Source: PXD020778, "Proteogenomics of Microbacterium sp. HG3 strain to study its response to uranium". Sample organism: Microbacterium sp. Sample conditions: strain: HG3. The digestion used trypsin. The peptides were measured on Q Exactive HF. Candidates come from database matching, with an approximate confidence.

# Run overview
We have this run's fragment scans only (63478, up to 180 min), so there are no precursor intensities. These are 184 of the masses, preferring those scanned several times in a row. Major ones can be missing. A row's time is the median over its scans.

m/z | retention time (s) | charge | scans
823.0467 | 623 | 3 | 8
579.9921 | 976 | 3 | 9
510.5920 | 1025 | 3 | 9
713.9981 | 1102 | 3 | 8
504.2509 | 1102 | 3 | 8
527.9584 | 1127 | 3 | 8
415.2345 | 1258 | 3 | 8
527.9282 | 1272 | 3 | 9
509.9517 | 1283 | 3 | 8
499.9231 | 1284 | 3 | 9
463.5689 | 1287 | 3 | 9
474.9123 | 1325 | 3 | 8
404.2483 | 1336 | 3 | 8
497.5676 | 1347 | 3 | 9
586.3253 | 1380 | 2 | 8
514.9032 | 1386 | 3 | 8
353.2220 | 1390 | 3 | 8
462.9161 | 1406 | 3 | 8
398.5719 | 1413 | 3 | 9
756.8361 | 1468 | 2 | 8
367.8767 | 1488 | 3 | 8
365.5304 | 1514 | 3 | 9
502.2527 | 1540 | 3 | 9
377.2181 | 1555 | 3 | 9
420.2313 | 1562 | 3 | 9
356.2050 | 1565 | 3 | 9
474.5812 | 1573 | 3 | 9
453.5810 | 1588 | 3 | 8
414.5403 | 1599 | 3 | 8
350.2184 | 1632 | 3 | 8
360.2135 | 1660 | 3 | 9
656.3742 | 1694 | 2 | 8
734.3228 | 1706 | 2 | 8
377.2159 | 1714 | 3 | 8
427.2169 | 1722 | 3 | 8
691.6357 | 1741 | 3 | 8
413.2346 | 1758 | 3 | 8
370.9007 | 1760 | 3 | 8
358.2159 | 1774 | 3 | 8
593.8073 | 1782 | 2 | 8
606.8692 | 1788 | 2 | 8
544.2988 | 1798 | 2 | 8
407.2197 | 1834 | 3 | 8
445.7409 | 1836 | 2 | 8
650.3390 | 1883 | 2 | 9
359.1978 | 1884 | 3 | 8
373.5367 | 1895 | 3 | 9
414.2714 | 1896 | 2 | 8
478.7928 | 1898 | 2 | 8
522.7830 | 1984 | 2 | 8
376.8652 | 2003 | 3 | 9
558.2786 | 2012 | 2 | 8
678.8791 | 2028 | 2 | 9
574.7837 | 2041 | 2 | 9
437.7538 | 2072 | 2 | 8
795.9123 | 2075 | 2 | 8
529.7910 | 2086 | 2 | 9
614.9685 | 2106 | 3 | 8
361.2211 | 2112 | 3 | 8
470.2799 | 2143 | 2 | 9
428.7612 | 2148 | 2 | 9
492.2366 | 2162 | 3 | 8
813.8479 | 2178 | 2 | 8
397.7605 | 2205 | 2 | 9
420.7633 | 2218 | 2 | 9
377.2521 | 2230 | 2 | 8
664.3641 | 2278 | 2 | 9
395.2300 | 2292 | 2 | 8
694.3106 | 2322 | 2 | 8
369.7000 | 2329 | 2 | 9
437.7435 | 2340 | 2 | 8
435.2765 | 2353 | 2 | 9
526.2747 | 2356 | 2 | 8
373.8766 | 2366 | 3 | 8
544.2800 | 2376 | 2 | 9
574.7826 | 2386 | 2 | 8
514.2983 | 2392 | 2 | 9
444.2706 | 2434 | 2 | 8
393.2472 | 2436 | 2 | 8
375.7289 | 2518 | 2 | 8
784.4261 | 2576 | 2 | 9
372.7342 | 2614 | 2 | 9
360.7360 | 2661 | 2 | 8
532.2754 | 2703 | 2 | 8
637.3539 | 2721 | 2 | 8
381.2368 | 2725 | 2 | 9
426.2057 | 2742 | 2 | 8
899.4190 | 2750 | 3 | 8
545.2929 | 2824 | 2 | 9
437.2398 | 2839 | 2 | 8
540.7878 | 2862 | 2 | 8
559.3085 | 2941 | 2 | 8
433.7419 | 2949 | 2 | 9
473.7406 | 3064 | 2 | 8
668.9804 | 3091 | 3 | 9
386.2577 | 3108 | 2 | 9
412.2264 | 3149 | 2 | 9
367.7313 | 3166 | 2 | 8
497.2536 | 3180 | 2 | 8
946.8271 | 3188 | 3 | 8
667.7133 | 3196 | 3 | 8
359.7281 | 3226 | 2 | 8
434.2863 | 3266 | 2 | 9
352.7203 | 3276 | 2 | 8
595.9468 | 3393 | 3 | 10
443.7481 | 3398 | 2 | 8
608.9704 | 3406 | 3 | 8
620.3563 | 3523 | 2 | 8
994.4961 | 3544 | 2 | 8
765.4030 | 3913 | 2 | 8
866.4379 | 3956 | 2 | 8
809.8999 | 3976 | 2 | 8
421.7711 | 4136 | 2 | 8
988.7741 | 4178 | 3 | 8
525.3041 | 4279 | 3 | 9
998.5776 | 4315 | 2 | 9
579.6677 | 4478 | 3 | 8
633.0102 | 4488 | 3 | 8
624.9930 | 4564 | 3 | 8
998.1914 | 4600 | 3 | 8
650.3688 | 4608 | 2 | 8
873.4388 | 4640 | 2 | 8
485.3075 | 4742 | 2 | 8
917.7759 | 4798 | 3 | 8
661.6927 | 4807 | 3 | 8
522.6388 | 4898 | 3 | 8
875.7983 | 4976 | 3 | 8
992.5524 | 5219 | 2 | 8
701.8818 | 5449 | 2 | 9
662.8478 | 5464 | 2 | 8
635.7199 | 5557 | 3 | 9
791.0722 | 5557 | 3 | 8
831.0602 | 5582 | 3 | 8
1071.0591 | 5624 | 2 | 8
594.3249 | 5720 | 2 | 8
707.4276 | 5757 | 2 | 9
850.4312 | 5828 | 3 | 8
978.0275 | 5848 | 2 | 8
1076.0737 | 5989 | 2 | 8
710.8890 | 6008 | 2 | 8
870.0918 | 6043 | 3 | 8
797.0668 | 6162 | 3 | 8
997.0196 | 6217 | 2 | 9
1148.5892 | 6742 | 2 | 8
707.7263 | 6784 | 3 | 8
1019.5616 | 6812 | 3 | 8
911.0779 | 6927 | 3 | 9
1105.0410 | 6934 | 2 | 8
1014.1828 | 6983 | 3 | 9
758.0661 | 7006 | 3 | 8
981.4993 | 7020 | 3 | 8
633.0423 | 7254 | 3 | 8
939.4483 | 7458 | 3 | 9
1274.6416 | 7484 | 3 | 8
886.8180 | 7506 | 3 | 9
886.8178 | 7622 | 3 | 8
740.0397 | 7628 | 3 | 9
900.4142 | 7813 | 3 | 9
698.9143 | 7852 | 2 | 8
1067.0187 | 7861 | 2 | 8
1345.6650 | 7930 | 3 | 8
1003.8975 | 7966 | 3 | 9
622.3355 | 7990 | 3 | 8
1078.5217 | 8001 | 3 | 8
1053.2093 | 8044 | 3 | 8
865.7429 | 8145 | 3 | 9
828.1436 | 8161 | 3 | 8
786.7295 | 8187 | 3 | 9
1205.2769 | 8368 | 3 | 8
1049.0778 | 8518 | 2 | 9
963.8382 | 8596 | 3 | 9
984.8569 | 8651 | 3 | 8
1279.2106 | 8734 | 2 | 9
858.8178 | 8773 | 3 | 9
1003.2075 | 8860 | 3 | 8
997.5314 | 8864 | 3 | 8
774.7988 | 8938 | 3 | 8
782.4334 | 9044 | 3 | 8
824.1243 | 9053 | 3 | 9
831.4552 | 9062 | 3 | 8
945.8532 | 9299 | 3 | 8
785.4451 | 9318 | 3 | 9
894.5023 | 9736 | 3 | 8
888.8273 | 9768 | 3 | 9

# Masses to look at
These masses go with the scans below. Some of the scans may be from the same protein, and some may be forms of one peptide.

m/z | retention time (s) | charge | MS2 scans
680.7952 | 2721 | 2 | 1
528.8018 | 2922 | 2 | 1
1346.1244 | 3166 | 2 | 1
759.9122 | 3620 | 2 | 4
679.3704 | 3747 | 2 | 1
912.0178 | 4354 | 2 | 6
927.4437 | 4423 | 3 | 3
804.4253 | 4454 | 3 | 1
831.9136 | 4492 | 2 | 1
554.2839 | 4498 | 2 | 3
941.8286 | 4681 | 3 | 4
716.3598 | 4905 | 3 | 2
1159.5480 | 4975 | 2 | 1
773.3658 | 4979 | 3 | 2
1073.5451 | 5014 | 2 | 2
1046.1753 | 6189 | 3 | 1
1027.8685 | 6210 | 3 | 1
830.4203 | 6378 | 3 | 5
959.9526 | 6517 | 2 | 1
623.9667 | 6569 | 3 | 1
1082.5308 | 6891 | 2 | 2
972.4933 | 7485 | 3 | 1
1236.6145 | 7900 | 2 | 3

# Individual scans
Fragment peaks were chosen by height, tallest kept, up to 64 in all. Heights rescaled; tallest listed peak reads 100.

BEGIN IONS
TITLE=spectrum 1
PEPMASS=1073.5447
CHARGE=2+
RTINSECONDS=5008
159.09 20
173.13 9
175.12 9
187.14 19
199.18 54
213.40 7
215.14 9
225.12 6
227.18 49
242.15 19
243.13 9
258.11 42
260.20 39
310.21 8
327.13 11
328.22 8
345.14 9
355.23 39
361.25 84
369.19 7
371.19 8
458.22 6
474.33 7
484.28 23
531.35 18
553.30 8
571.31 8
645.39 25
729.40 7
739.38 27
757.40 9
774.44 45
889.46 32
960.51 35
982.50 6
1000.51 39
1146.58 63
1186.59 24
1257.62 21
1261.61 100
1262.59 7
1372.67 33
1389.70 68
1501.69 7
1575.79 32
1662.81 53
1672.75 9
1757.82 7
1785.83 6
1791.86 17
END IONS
Peptide: LLQESWKDWADENGITIK
Confidence in the match: 99%
Peak annotations: y11 1261.61, y3 361.25, y12 1389.70, y10 1146.58, a2 199.18, y14 1662.81, b2 227.18, y7 774.44, QE internal 258.11, b8 1000.51, b3 355.23, y2 260.20, y9 960.51, b11 1372.67, y8 889.46, y13 1575.79, b6-18 739.38, y6 645.39, b9 1186.59, b4 484.28, b10 1257.62, imm. W 159.09, LQ internal 242.15, IT-28 internal 187.14, y5 531.35, y15 1791.86, QES-18 internal 327.13, QES internal 345.14, IT internal 215.14, b14 1672.75, b6 757.40, ITI-18 internal 310.21, b5 571.31, LQE internal 371.19, ITI internal 328.22, b5-18 553.30, b12 1501.69, y4 474.33, b15 1785.83, b8-18 982.50

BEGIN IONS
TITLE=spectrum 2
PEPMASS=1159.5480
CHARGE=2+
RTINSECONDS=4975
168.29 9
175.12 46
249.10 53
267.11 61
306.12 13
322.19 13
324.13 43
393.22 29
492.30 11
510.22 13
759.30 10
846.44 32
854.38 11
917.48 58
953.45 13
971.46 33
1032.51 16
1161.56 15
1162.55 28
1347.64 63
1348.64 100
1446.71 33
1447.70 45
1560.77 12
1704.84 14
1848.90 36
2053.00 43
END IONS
Peptide: EHGFGSGSLVWEDAGPEAVAFR
Confidence in the match: 99%
Peak annotations: y12 13C 1348.64, y12 1347.64, b2 267.11, y9 917.48, b2-18 249.10, y1 175.12, b3 324.13, b10 971.46, y13 1446.71, y8 846.44, y3 393.22, y10 1032.51, y11 1161.56, b10-18 953.45, b3-18 306.12, y2 322.19, b5-18 510.22, y4 492.30, b9-18 854.38, b8 759.30

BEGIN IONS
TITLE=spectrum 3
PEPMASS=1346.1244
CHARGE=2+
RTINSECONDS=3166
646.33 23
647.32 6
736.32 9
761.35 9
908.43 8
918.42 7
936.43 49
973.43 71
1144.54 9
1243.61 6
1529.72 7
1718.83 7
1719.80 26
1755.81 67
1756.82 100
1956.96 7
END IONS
Peptide: KYDDVDSIPEGETVAVPDDASNQAR
Confidence in the match: 90%
Peak annotations: y17 13C 1756.82, y9 973.43, y17 1755.81, b8 936.43, y6 646.33, b6 736.32, y7 761.35, b17^2+ 908.43, b16 1718.83, b8-18 918.42, y15 1529.72

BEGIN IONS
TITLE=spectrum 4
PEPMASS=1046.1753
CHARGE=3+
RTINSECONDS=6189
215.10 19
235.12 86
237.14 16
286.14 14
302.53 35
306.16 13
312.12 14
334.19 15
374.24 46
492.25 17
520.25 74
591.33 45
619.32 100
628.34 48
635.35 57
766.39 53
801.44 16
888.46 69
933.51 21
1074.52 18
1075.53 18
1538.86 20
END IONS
Peptide: VDAPHVFPM[Oxidation]AGPPMFLRDELFDFN[Deamidated]GLGK at M+2
Confidence in the match: 40%
Lower-ranked matches: VDAPHVFPM[Oxidation]AGPPMFLRDELFDFNGLGK at M+3, 10%; VDAPHVFPMAGPPM[Oxidation]FLRDELFDFNGLGK at M+3, 10%
Peak annotations for the leading candidate: b6 619.32, b5 520.25, b7 766.39, y4 374.24, a6 591.33, b2 215.10, a5 492.25, b3 286.14, APH internal 306.16

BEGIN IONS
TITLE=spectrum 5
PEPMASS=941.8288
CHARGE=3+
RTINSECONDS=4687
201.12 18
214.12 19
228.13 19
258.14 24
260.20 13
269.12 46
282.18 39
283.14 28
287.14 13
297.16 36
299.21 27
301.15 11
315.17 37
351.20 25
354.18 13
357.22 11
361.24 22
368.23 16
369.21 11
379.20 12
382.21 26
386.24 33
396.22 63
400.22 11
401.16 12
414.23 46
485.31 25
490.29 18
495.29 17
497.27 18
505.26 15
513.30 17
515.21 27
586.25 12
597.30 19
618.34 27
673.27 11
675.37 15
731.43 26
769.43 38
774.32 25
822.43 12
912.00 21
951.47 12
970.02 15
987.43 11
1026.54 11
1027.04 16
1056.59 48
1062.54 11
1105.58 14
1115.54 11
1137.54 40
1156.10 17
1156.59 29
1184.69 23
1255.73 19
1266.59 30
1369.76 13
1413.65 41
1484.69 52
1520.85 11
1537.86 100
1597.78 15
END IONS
Peptide: VSLGGVTSANN[Deamidated]GLDPANAKDPILQETIK
Confidence in the match: 85%
Lower-ranked matches: VSLGGVTSAN[Deamidated]NGLDPANAKDPILQETIK, 10%
Positional isomers that this scan does not fully resolve.
Peak annotations for the leading candidate: y14 1537.86, b5-18 396.22, y9 1056.59, b5 414.23, b3-18 282.18, y14^2+ 769.43, AKD internal 315.17, a5 386.24, PAN internal 283.14, y5 618.34, y6 731.43, a6 485.31, SLG internal 258.14, y10 1184.69, y3 361.24, y17^2+ 912.00, y11 1255.73, PANAKD internal 597.30, LGG internal 228.13, GGV internal 214.12, y4 490.29, SL internal 201.12, b6 513.30, y22^2+ 1156.10, b6-18 495.29, y19^2+ 13C 1027.04, y21^2+ 1105.58, y12 1369.76, PANA internal 354.18, y2 260.20, N[Deamidated]GLD internal 401.16, y19^2+ 1026.54, b4 357.22, y14-17 1520.85

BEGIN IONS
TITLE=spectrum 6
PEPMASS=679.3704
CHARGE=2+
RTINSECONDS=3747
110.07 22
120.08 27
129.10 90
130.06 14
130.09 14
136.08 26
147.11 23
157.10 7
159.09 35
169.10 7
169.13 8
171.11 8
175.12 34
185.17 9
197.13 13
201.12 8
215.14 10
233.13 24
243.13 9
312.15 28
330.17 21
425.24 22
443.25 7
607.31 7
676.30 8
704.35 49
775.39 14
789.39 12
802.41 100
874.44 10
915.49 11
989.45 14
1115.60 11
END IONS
Peptide: EISLLPTGAETAR
Confidence in the match: 90%
Peak annotations: y8 802.41, y1 175.12, b3-18 312.15, b4-18 425.24, b3 330.17, y9 915.49, y11 1115.60, a2 215.14, b2 243.13, b4 443.25

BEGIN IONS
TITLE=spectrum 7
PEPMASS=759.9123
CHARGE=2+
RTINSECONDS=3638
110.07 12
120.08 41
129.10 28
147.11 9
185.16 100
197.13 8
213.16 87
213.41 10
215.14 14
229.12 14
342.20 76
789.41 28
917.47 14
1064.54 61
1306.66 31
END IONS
Peptide: LVEIFQTNEAVQK
Confidence in the match: 99%
Peak annotations: a2 185.16, b2 213.16, b3 342.20, y9 1064.54, imm. F 120.08, y11 1306.66, y1-18 129.10, y7 789.41, y8 917.47, VE internal 229.12, y1 147.11

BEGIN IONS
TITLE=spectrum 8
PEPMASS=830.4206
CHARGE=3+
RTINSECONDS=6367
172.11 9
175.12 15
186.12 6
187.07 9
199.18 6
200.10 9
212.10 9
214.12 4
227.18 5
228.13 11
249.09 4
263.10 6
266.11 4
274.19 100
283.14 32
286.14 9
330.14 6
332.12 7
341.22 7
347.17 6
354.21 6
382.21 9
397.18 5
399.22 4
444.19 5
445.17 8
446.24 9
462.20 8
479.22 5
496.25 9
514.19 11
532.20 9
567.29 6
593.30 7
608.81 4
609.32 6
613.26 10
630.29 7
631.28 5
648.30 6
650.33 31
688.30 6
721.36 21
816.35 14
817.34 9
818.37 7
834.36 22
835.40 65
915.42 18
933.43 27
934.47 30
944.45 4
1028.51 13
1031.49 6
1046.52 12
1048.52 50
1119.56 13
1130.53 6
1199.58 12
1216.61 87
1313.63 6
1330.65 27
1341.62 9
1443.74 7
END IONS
Peptide: QAFDSVGEVLLNPANVNAGFGDVR
Confidence in the match: 99%
Peak annotations: y2 274.19, y12 1216.61, y8 835.40, y10 1048.52, NPA internal 283.14, y6 650.33, y9 934.47, y13 1330.65, b9 933.43, b8 834.36, y7 721.36, b9-18 915.42, y1 175.12, b8-18 816.35, y11 1119.56, b10-18 1028.51, b10 1046.52, y12-17 1199.58, LN internal 228.13, b2 200.10, PANVN internal 496.25, VGE internal 286.14, a2 172.11, b5-17 532.20, PANV internal 382.21, GE internal 187.07, NP internal 212.10, b8-17 817.34, y4 446.24, b4-17 445.17, b4 462.20, b6-18 630.29, LLN internal 341.22, y14 1443.74, y5 593.30, b3-17 330.14, FD internal 263.10, NV-28 internal 186.12, PANVNA internal 567.29, y10-17 1031.49, b3 347.17, y13-17 1313.63, b6 648.30, LL-28 internal 199.18, b7-17 688.30, LL internal 227.18, NPAN internal 397.18, b4-18 444.19, NV internal 214.12, y12^2+ 608.81, GEVL internal 399.22

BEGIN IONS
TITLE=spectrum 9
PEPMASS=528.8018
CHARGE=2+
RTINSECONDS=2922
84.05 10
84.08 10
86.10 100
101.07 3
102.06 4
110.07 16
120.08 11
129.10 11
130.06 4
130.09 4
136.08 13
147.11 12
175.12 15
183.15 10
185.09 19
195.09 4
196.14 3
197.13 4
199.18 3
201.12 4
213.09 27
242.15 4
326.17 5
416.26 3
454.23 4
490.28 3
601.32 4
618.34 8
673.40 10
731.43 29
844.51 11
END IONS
Relative to scan 5, this peptide measures about 1766.88 Da lighter. The peaks in common include that scan's y4, y5 and y6.
Peptide: DPILQETIK
Confidence in the match: 99%
Peak annotations: imm. L/I 86.10, y6 731.43, b2 213.09, a2 185.09, y1 147.11, y7 844.51, y1-18 129.10, imm. E-18 84.05, imm. K-17 84.08, y5 618.34, b3 326.17, imm. E 102.06, y1-17 130.09, y5-17 601.32, LQ internal 242.15, imm. Q 101.07, y4 490.28

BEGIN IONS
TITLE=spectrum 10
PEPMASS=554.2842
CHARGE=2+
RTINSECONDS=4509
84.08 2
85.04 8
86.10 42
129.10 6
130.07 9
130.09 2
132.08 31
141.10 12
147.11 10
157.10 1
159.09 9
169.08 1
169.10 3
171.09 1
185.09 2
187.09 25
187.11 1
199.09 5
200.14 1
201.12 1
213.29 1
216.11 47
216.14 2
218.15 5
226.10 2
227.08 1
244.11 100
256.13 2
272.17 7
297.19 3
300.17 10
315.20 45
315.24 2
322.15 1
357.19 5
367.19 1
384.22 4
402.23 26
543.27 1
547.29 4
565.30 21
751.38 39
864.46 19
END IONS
Peptide: GWIWYSPAK
Confidence in the match: 99%
Peak annotations: b2 244.11, a2 216.11, y3 315.20, imm. L/I 86.10, y6 751.38, y4 402.23, y5 565.30, y7 864.46, PA-28 internal 141.10, y1 147.11, WI internal 300.17, imm. W 159.09, WI-28 internal 272.17, y1-18 129.10, y2 218.15, b3 357.19, y4-18 384.22, y5-18 547.29, PA internal 169.10, y3-18 297.19, b2-18 226.10, SP internal 185.09, imm. K-17 84.08, SPA internal 256.13, y1-17 130.09, y2-17 201.12, y2-18 200.14, b4 543.27, SP-28 internal 157.10

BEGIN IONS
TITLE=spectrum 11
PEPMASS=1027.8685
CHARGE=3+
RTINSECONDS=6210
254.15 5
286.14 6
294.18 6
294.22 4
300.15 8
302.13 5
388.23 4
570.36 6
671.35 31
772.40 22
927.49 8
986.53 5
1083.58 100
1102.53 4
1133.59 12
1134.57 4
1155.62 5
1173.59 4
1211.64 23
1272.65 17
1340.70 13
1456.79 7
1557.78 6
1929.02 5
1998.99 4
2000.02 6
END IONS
Peptide: TRVGPFDVTEAVGLDALEGAPTLTPGEAAAR
Confidence in the match: 90%
Peak annotations: y11 1083.58, y7 671.35, y13 1211.64, y8 772.40, b12 1272.65, y14 1340.70, EAV internal 300.15, GLD internal 286.14, b15 1557.78, b23^2+ 1155.62, VGP internal 254.15, y10 986.53, TEA internal 302.13, b10 1102.53, b11 1173.59, b20 1998.99, y4 388.23

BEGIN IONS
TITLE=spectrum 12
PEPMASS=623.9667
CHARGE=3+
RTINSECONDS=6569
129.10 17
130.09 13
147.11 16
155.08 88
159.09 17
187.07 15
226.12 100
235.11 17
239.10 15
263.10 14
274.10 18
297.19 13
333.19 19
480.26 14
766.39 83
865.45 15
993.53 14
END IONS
Peptide: FDASDLMPGAVGAGTFWK
Confidence in the match: 90%
Peak annotations: PGA internal 226.12, PG internal 155.08, y7 766.39, y2 333.19, DAS internal 274.10, a2 235.11, imm. W 159.09, y1-18 129.10, y1 147.11, DA internal 187.07, y8 865.45, b2 263.10, y3 480.26, y1-17 130.09

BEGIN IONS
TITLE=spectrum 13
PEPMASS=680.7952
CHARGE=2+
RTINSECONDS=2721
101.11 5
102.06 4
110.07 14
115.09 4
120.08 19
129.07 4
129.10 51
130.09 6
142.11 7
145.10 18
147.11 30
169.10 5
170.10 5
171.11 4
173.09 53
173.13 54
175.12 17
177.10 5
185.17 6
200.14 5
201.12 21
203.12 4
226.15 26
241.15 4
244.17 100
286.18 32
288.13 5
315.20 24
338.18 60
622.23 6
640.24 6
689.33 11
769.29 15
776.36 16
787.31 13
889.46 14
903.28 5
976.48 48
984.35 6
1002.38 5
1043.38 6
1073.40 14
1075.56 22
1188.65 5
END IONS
Peptide: unassigned

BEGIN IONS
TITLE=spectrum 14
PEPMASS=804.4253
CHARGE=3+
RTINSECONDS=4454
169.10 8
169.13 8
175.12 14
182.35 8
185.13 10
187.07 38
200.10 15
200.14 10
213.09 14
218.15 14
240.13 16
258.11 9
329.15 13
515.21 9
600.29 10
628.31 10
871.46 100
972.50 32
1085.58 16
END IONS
Peptide: AAGEADIKEAIEKLTPEDQALAK
Confidence in the match: 90%
Peak annotations: y8 871.46, GE internal 187.07, y9 972.50, y10 1085.58, b3 200.10, y2 218.15, b4 329.15, AI internal 185.13, y2-18 200.14, b6 515.21, AGE internal 258.11

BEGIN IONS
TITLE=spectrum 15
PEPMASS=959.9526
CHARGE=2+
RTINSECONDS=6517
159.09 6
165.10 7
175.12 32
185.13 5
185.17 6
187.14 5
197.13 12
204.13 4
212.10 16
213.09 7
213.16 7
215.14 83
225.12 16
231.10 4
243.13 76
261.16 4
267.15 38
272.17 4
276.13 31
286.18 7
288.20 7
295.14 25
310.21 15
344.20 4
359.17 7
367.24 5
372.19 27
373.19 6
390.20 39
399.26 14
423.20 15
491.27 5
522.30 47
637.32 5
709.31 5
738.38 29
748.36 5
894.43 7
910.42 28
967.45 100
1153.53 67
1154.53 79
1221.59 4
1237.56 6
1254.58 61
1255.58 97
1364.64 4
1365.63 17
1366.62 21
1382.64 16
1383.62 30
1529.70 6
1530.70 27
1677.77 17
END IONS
Peptide: EIFFQTWGGDTDSFLR
Confidence in the match: 99%
Peak annotations: y9 967.45, a2 215.14, y10 13C 1154.53, b2 243.13, y10 1153.53, y11 1254.58, y4 522.30, b3 390.20, FF-28 internal 267.15, y1 175.12, FQ internal 276.13, y6 738.38, y8 910.42, b3-18 372.19, FF internal 295.14, y12-17 13C 1366.62, y12-17 1365.63, b2-18 225.12, y12 1382.64, FFQ internal 423.20, y2 288.20, imm. W 159.09, y11-17 1237.56, y13 1529.70, b6-18 748.36, y5 637.32, y12-18 1364.64, IF internal 261.16

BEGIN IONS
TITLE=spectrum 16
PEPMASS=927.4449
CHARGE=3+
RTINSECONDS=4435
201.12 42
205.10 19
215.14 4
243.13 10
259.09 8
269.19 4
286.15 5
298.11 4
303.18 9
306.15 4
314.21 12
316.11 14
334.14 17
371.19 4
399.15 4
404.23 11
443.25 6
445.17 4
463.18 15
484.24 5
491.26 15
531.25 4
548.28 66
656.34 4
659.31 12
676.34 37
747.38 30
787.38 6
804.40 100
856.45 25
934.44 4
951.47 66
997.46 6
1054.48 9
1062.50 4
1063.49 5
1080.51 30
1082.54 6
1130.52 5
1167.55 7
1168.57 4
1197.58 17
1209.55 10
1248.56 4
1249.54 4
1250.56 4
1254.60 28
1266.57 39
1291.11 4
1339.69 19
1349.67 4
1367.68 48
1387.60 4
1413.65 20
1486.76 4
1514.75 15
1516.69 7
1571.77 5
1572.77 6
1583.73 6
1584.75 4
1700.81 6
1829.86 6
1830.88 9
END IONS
Peptide: SILEQERPEDGIFGEEFGAQGSTQR
Confidence in the match: 99%
Peak annotations: y8 804.40, y5 548.28, y9 951.47, b12 1367.68, b2 201.12, y12 1266.57, y6 676.34, y10 1080.51, y7 747.38, b11 1254.60, b7 856.45, y13 1413.65, a12 1339.69, FG internal 205.10, b10 1197.58, FGE internal 334.14, FGEE internal 463.18, y4 491.26, b13 1514.75, GEE internal 316.11, b3 314.21, y6-17 659.31, y3 404.23, y11 1209.55, LE internal 243.13, y2 303.18, b9 1082.54, y8-17 787.38, b16 1829.86, b15 1700.81, b14 13C 1572.77, b4 443.25, b14 1571.77, y2-17 286.15, LE-28 internal 215.14, y9-17 934.44, LEQ internal 371.19, PEDG internal 399.15, y12-18 1248.56, a13 1486.76, GEE-18 internal 298.11, y5-17 531.25, y10-18 1062.50, y12-17 1249.54, b12-18 1349.67

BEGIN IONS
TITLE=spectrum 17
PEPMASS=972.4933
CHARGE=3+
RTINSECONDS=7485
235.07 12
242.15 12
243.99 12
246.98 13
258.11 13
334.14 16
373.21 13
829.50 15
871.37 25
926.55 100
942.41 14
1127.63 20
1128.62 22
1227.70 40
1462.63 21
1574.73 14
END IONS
Peptide: [Gln->pyro-Glu]-QGSMFEPLAGEAFDLIVSNPPFVITPR
Confidence in the match: 60%
Peak annotations: y8 926.55, y10 13C 1128.62, y10 1127.63, AFD internal 334.14, y7 829.50, AGE internal 258.11, y3 373.21, LAG internal 242.15

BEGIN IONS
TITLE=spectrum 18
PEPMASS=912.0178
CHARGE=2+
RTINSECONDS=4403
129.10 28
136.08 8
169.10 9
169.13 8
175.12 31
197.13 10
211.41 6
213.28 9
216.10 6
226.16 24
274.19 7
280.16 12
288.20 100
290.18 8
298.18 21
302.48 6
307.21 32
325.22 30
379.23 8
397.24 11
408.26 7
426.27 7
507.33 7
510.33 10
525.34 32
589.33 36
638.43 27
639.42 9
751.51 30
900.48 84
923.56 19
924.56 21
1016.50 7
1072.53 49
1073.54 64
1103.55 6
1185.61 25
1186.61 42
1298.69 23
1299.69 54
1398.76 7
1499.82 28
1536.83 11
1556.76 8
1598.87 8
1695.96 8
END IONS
Peptide: KPVTVLIGDPVDVSDLR
Confidence in the match: 99%
Peak annotations: y2 288.20, y8 900.48, y10 1072.53, y5 589.33, b5 525.34, b3-18 307.21, y1 175.12, b3 325.22, b7 751.51, b6 638.43, y11 1185.61, b2 226.16, y12 1298.69, b9 13C 924.56, PVT internal 298.18, b9 923.56, PVT-18 internal 280.16, PVTV internal 397.24, PV internal 197.13, PVTVL internal 510.33, PV-28 internal 169.13, b5-18 507.33, b4 426.27, b4-18 408.26

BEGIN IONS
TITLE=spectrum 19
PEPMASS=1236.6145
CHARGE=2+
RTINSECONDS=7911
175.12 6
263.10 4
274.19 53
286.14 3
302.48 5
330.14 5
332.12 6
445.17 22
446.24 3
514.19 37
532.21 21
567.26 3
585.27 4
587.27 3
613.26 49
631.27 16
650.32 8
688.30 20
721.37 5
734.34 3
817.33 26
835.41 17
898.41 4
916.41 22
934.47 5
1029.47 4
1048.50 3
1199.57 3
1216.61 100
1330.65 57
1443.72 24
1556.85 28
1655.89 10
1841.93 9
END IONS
Against scan 8, the neutral mass is about 17.03 Da lighter. Shared peaks include scan 8's y6, y7, y8, y9, y10, y12, y13 and y14. Shifted by that mass: that scan's b3 to 330.14, b4 to 445.17, b6 to 631.27, b8 to 817.33, b9 to 916.41.
Peptide: [Gln->pyro-Glu]-QAFDSVGEVLLNPANVNAGFGDVR
Confidence in the match: 99%
Peak annotations: y12 1216.61, y13 1330.65, y2 274.19, b6-18 613.26, b5-18 514.19, y15 1556.85, b8 817.33, y14 1443.72, b9 916.41, b4 445.17, b5 532.21, b7 688.30, y8 835.41, b6 631.27, y16 1655.89, y18 1841.93, y6 650.32, y1 175.12, y7 721.37, b3 330.14, y9 934.47, FD internal 263.10, y10 1048.50, y4 446.24, VGE internal 286.14, y12-17 1199.57

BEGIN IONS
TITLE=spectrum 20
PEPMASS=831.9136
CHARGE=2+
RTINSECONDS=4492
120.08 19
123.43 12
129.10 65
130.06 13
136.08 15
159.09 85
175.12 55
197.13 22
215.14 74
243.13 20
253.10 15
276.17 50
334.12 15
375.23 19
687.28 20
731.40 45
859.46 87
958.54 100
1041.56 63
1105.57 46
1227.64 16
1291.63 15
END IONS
Peptide: ELEWM[Oxidation]VQNELVTR
Confidence in the match: 99%
Peak annotations: y8 958.54, y7 859.46, imm. W 159.09, a2 215.14, y9-64 1041.56, y1 175.12, y2 276.17, y9 1105.57, y6 731.40, b5-18 687.28, b2 243.13, y3 375.23, WM[Oxidation] internal 334.12, y10 1291.63

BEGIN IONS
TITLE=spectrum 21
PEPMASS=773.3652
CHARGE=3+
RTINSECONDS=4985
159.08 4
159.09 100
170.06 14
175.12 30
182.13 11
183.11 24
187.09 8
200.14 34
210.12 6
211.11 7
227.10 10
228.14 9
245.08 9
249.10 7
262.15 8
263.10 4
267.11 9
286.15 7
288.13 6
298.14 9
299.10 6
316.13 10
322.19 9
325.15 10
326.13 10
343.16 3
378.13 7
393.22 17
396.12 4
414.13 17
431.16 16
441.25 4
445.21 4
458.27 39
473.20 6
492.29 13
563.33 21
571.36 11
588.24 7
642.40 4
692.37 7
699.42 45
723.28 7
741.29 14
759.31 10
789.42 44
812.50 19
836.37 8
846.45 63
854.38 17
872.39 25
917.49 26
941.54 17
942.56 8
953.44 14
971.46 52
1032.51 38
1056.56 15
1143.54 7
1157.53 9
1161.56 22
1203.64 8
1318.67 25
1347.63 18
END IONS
Same neutral mass as scan 2, at another charge and at about the same time. The peaks in common include scan 2's y2, y3, y4, y8, y9, y10, y11 and y12.
Peptide: EHGFGSGSLVWEDAGPEAVAFR
Confidence in the match: 99%
Peak annotations: imm. W 159.09, y8 846.45, b10 971.46, y7 789.42, y10 1032.51, y1 175.12, y9 917.49, b9 872.39, y11 1161.56, y5 563.33, y12 1347.63, b9-18 854.38, y3 393.22, WED internal 431.16, b8-18 741.29, b10-18 953.44, y4 492.29, PE internal 227.10, b8 759.31, WE internal 316.13, ED internal 245.08, b2 267.11, PEA internal 298.14, y2 322.19, b11 1157.53, y11-18 1143.54, b2-18 249.10, VW internal 286.15, y6 692.37, WE-28 internal 288.13

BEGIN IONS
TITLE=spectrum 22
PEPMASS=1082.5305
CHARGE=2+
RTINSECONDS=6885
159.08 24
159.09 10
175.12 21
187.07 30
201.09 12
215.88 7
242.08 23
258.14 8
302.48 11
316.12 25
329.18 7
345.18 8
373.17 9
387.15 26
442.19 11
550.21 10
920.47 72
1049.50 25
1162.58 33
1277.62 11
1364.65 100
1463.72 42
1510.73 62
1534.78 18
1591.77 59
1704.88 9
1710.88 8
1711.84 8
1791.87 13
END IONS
Peptide: DSGISLGAVSDLEPYWEAVR
Confidence in the match: 99%
Peak annotations: y11 1364.65, y7 920.47, y14 1591.77, y12 1463.72, y9 1162.58, y8 1049.50, b3-18 242.08, y1 175.12, y16 1791.87, EA internal 201.09, y10 1277.62, b5-18 442.19, imm. W 159.09, b4 373.17, y15 1704.88, a4 345.18, SGI internal 258.14, SLGA internal 329.18

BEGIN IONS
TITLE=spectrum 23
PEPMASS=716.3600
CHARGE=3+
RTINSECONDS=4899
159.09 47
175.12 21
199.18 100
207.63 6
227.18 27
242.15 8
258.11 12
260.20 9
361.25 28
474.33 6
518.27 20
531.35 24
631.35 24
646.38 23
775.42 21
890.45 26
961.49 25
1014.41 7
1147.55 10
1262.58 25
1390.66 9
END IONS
Relative to scan 1, this peptide measures about 0.98 Da heavier. Shared peaks include scan 1's b2, y2, y3, y4 and y5. Moved by the same mass: scan 1's y6 to 646.38, y7 to 775.42, y8 to 890.45, y9 to 961.49, y10 to 1147.55.
Peptide: LLQESWKDWADEN[Deamidated]GITIK
Confidence in the match: 99%
Peak annotations: a2 199.18, imm. W 159.09, y3 361.25, b2 227.18, y8 890.45, y9 961.49, y11 1262.58, y5 531.35, y6 646.38, y7 775.42, QE internal 258.11, y10 1147.55, y2 260.20, y12 1390.66, LQ internal 242.15, y4 474.33

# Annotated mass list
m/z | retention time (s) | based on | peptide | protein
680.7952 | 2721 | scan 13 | unlabelled | -
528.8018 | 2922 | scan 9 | DPILQETIK | Extracellular solute-binding protein (A0AAJ5V9D1)
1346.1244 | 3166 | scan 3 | KYDDVDSIPEGETVAVPDDASNQAR | MetQ/NlpA family ABC transporter substrate-binding protein (A0ACD4B9F6)
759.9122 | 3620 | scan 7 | LVEIFQTNEAVQK | MetQ/NlpA family ABC transporter substrate-binding protein (A0ACD4B9F6)
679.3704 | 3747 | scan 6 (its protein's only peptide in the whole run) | EISLLPTGAETAR | DNA 3'-5' helicase (A0AAD3X425) (rests on one peptide)
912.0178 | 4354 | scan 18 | KPVTVLIGDPVDVSDLR | -
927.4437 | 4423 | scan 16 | SILEQERPEDGIFGEEFGAQGSTQR | -
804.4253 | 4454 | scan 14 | AAGEADIKEAIEKLTPEDQALAK | -
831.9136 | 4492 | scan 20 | ELEWM[Oxidation]VQNELVTR | -
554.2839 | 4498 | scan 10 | GWIWYSPAK | Extracellular solute-binding protein (A0AAJ5V9D1)
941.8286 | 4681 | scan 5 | VSLGGVTSANN[Deamidated]GLDPANAKDPILQETIK (site uncertain) | Extracellular solute-binding protein (A0AAJ5V9D1)
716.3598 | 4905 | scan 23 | LLQESWKDWADEN[Deamidated]GITIK | Extracellular solute-binding protein (A0AAJ5V9D1)
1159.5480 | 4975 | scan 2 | EHGFGSGSLVWEDAGPEAVAFR | -
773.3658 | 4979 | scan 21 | EHGFGSGSLVWEDAGPEAVAFR | -
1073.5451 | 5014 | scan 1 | LLQESWKDWADENGITIK | Extracellular solute-binding protein (A0AAJ5V9D1)
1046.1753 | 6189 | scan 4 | VDAPHVFPM[Oxidation]AGPPMFLRDELFDFN[Deamidated]GLGK at M+2 (only a guess) | -
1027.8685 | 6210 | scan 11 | TRVGPFDVTEAVGLDALEGAPTLTPGEAAAR | -
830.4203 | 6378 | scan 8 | QAFDSVGEVLLNPANVNAGFGDVR | Extracellular solute-binding protein (A0AAJ5V9D1)
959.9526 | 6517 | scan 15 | EIFFQTWGGDTDSFLR | -
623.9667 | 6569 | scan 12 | FDASDLMPGAVGAGTFWK | Extracellular solute-binding protein (A0AAJ5V9D1)
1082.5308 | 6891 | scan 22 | DSGISLGAVSDLEPYWEAVR | -
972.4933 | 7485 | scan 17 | [Gln->pyro-Glu]-QGSMFEPLAGEAFDLIVSNPPFVITPR (uncertain) | -
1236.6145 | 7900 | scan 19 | [Gln->pyro-Glu]-QAFDSVGEVLLNPANVNAGFGDVR | Extracellular solute-binding protein (A0AAJ5V9D1)

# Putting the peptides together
- Scans 1, 5, 8, 9, 10, 12, 19 and 23: 6 peptides of Extracellular solute-binding protein (PWF71_13310, A0AAJ5V9D1, Microbacterium maritypicum). These scans cover residues 58-75, 156-164, 243-266, 358-385 and 396-413 of its 438 residues.
- Scans 3 and 7: 2 peptides of MetQ/NlpA family ABC transporter substrate-binding protein (NMQ05_05960, A0ACD4B9F6, Microbacterium maritypicum). These scans cover residues 129-153 and 256-268 of its 303 residues.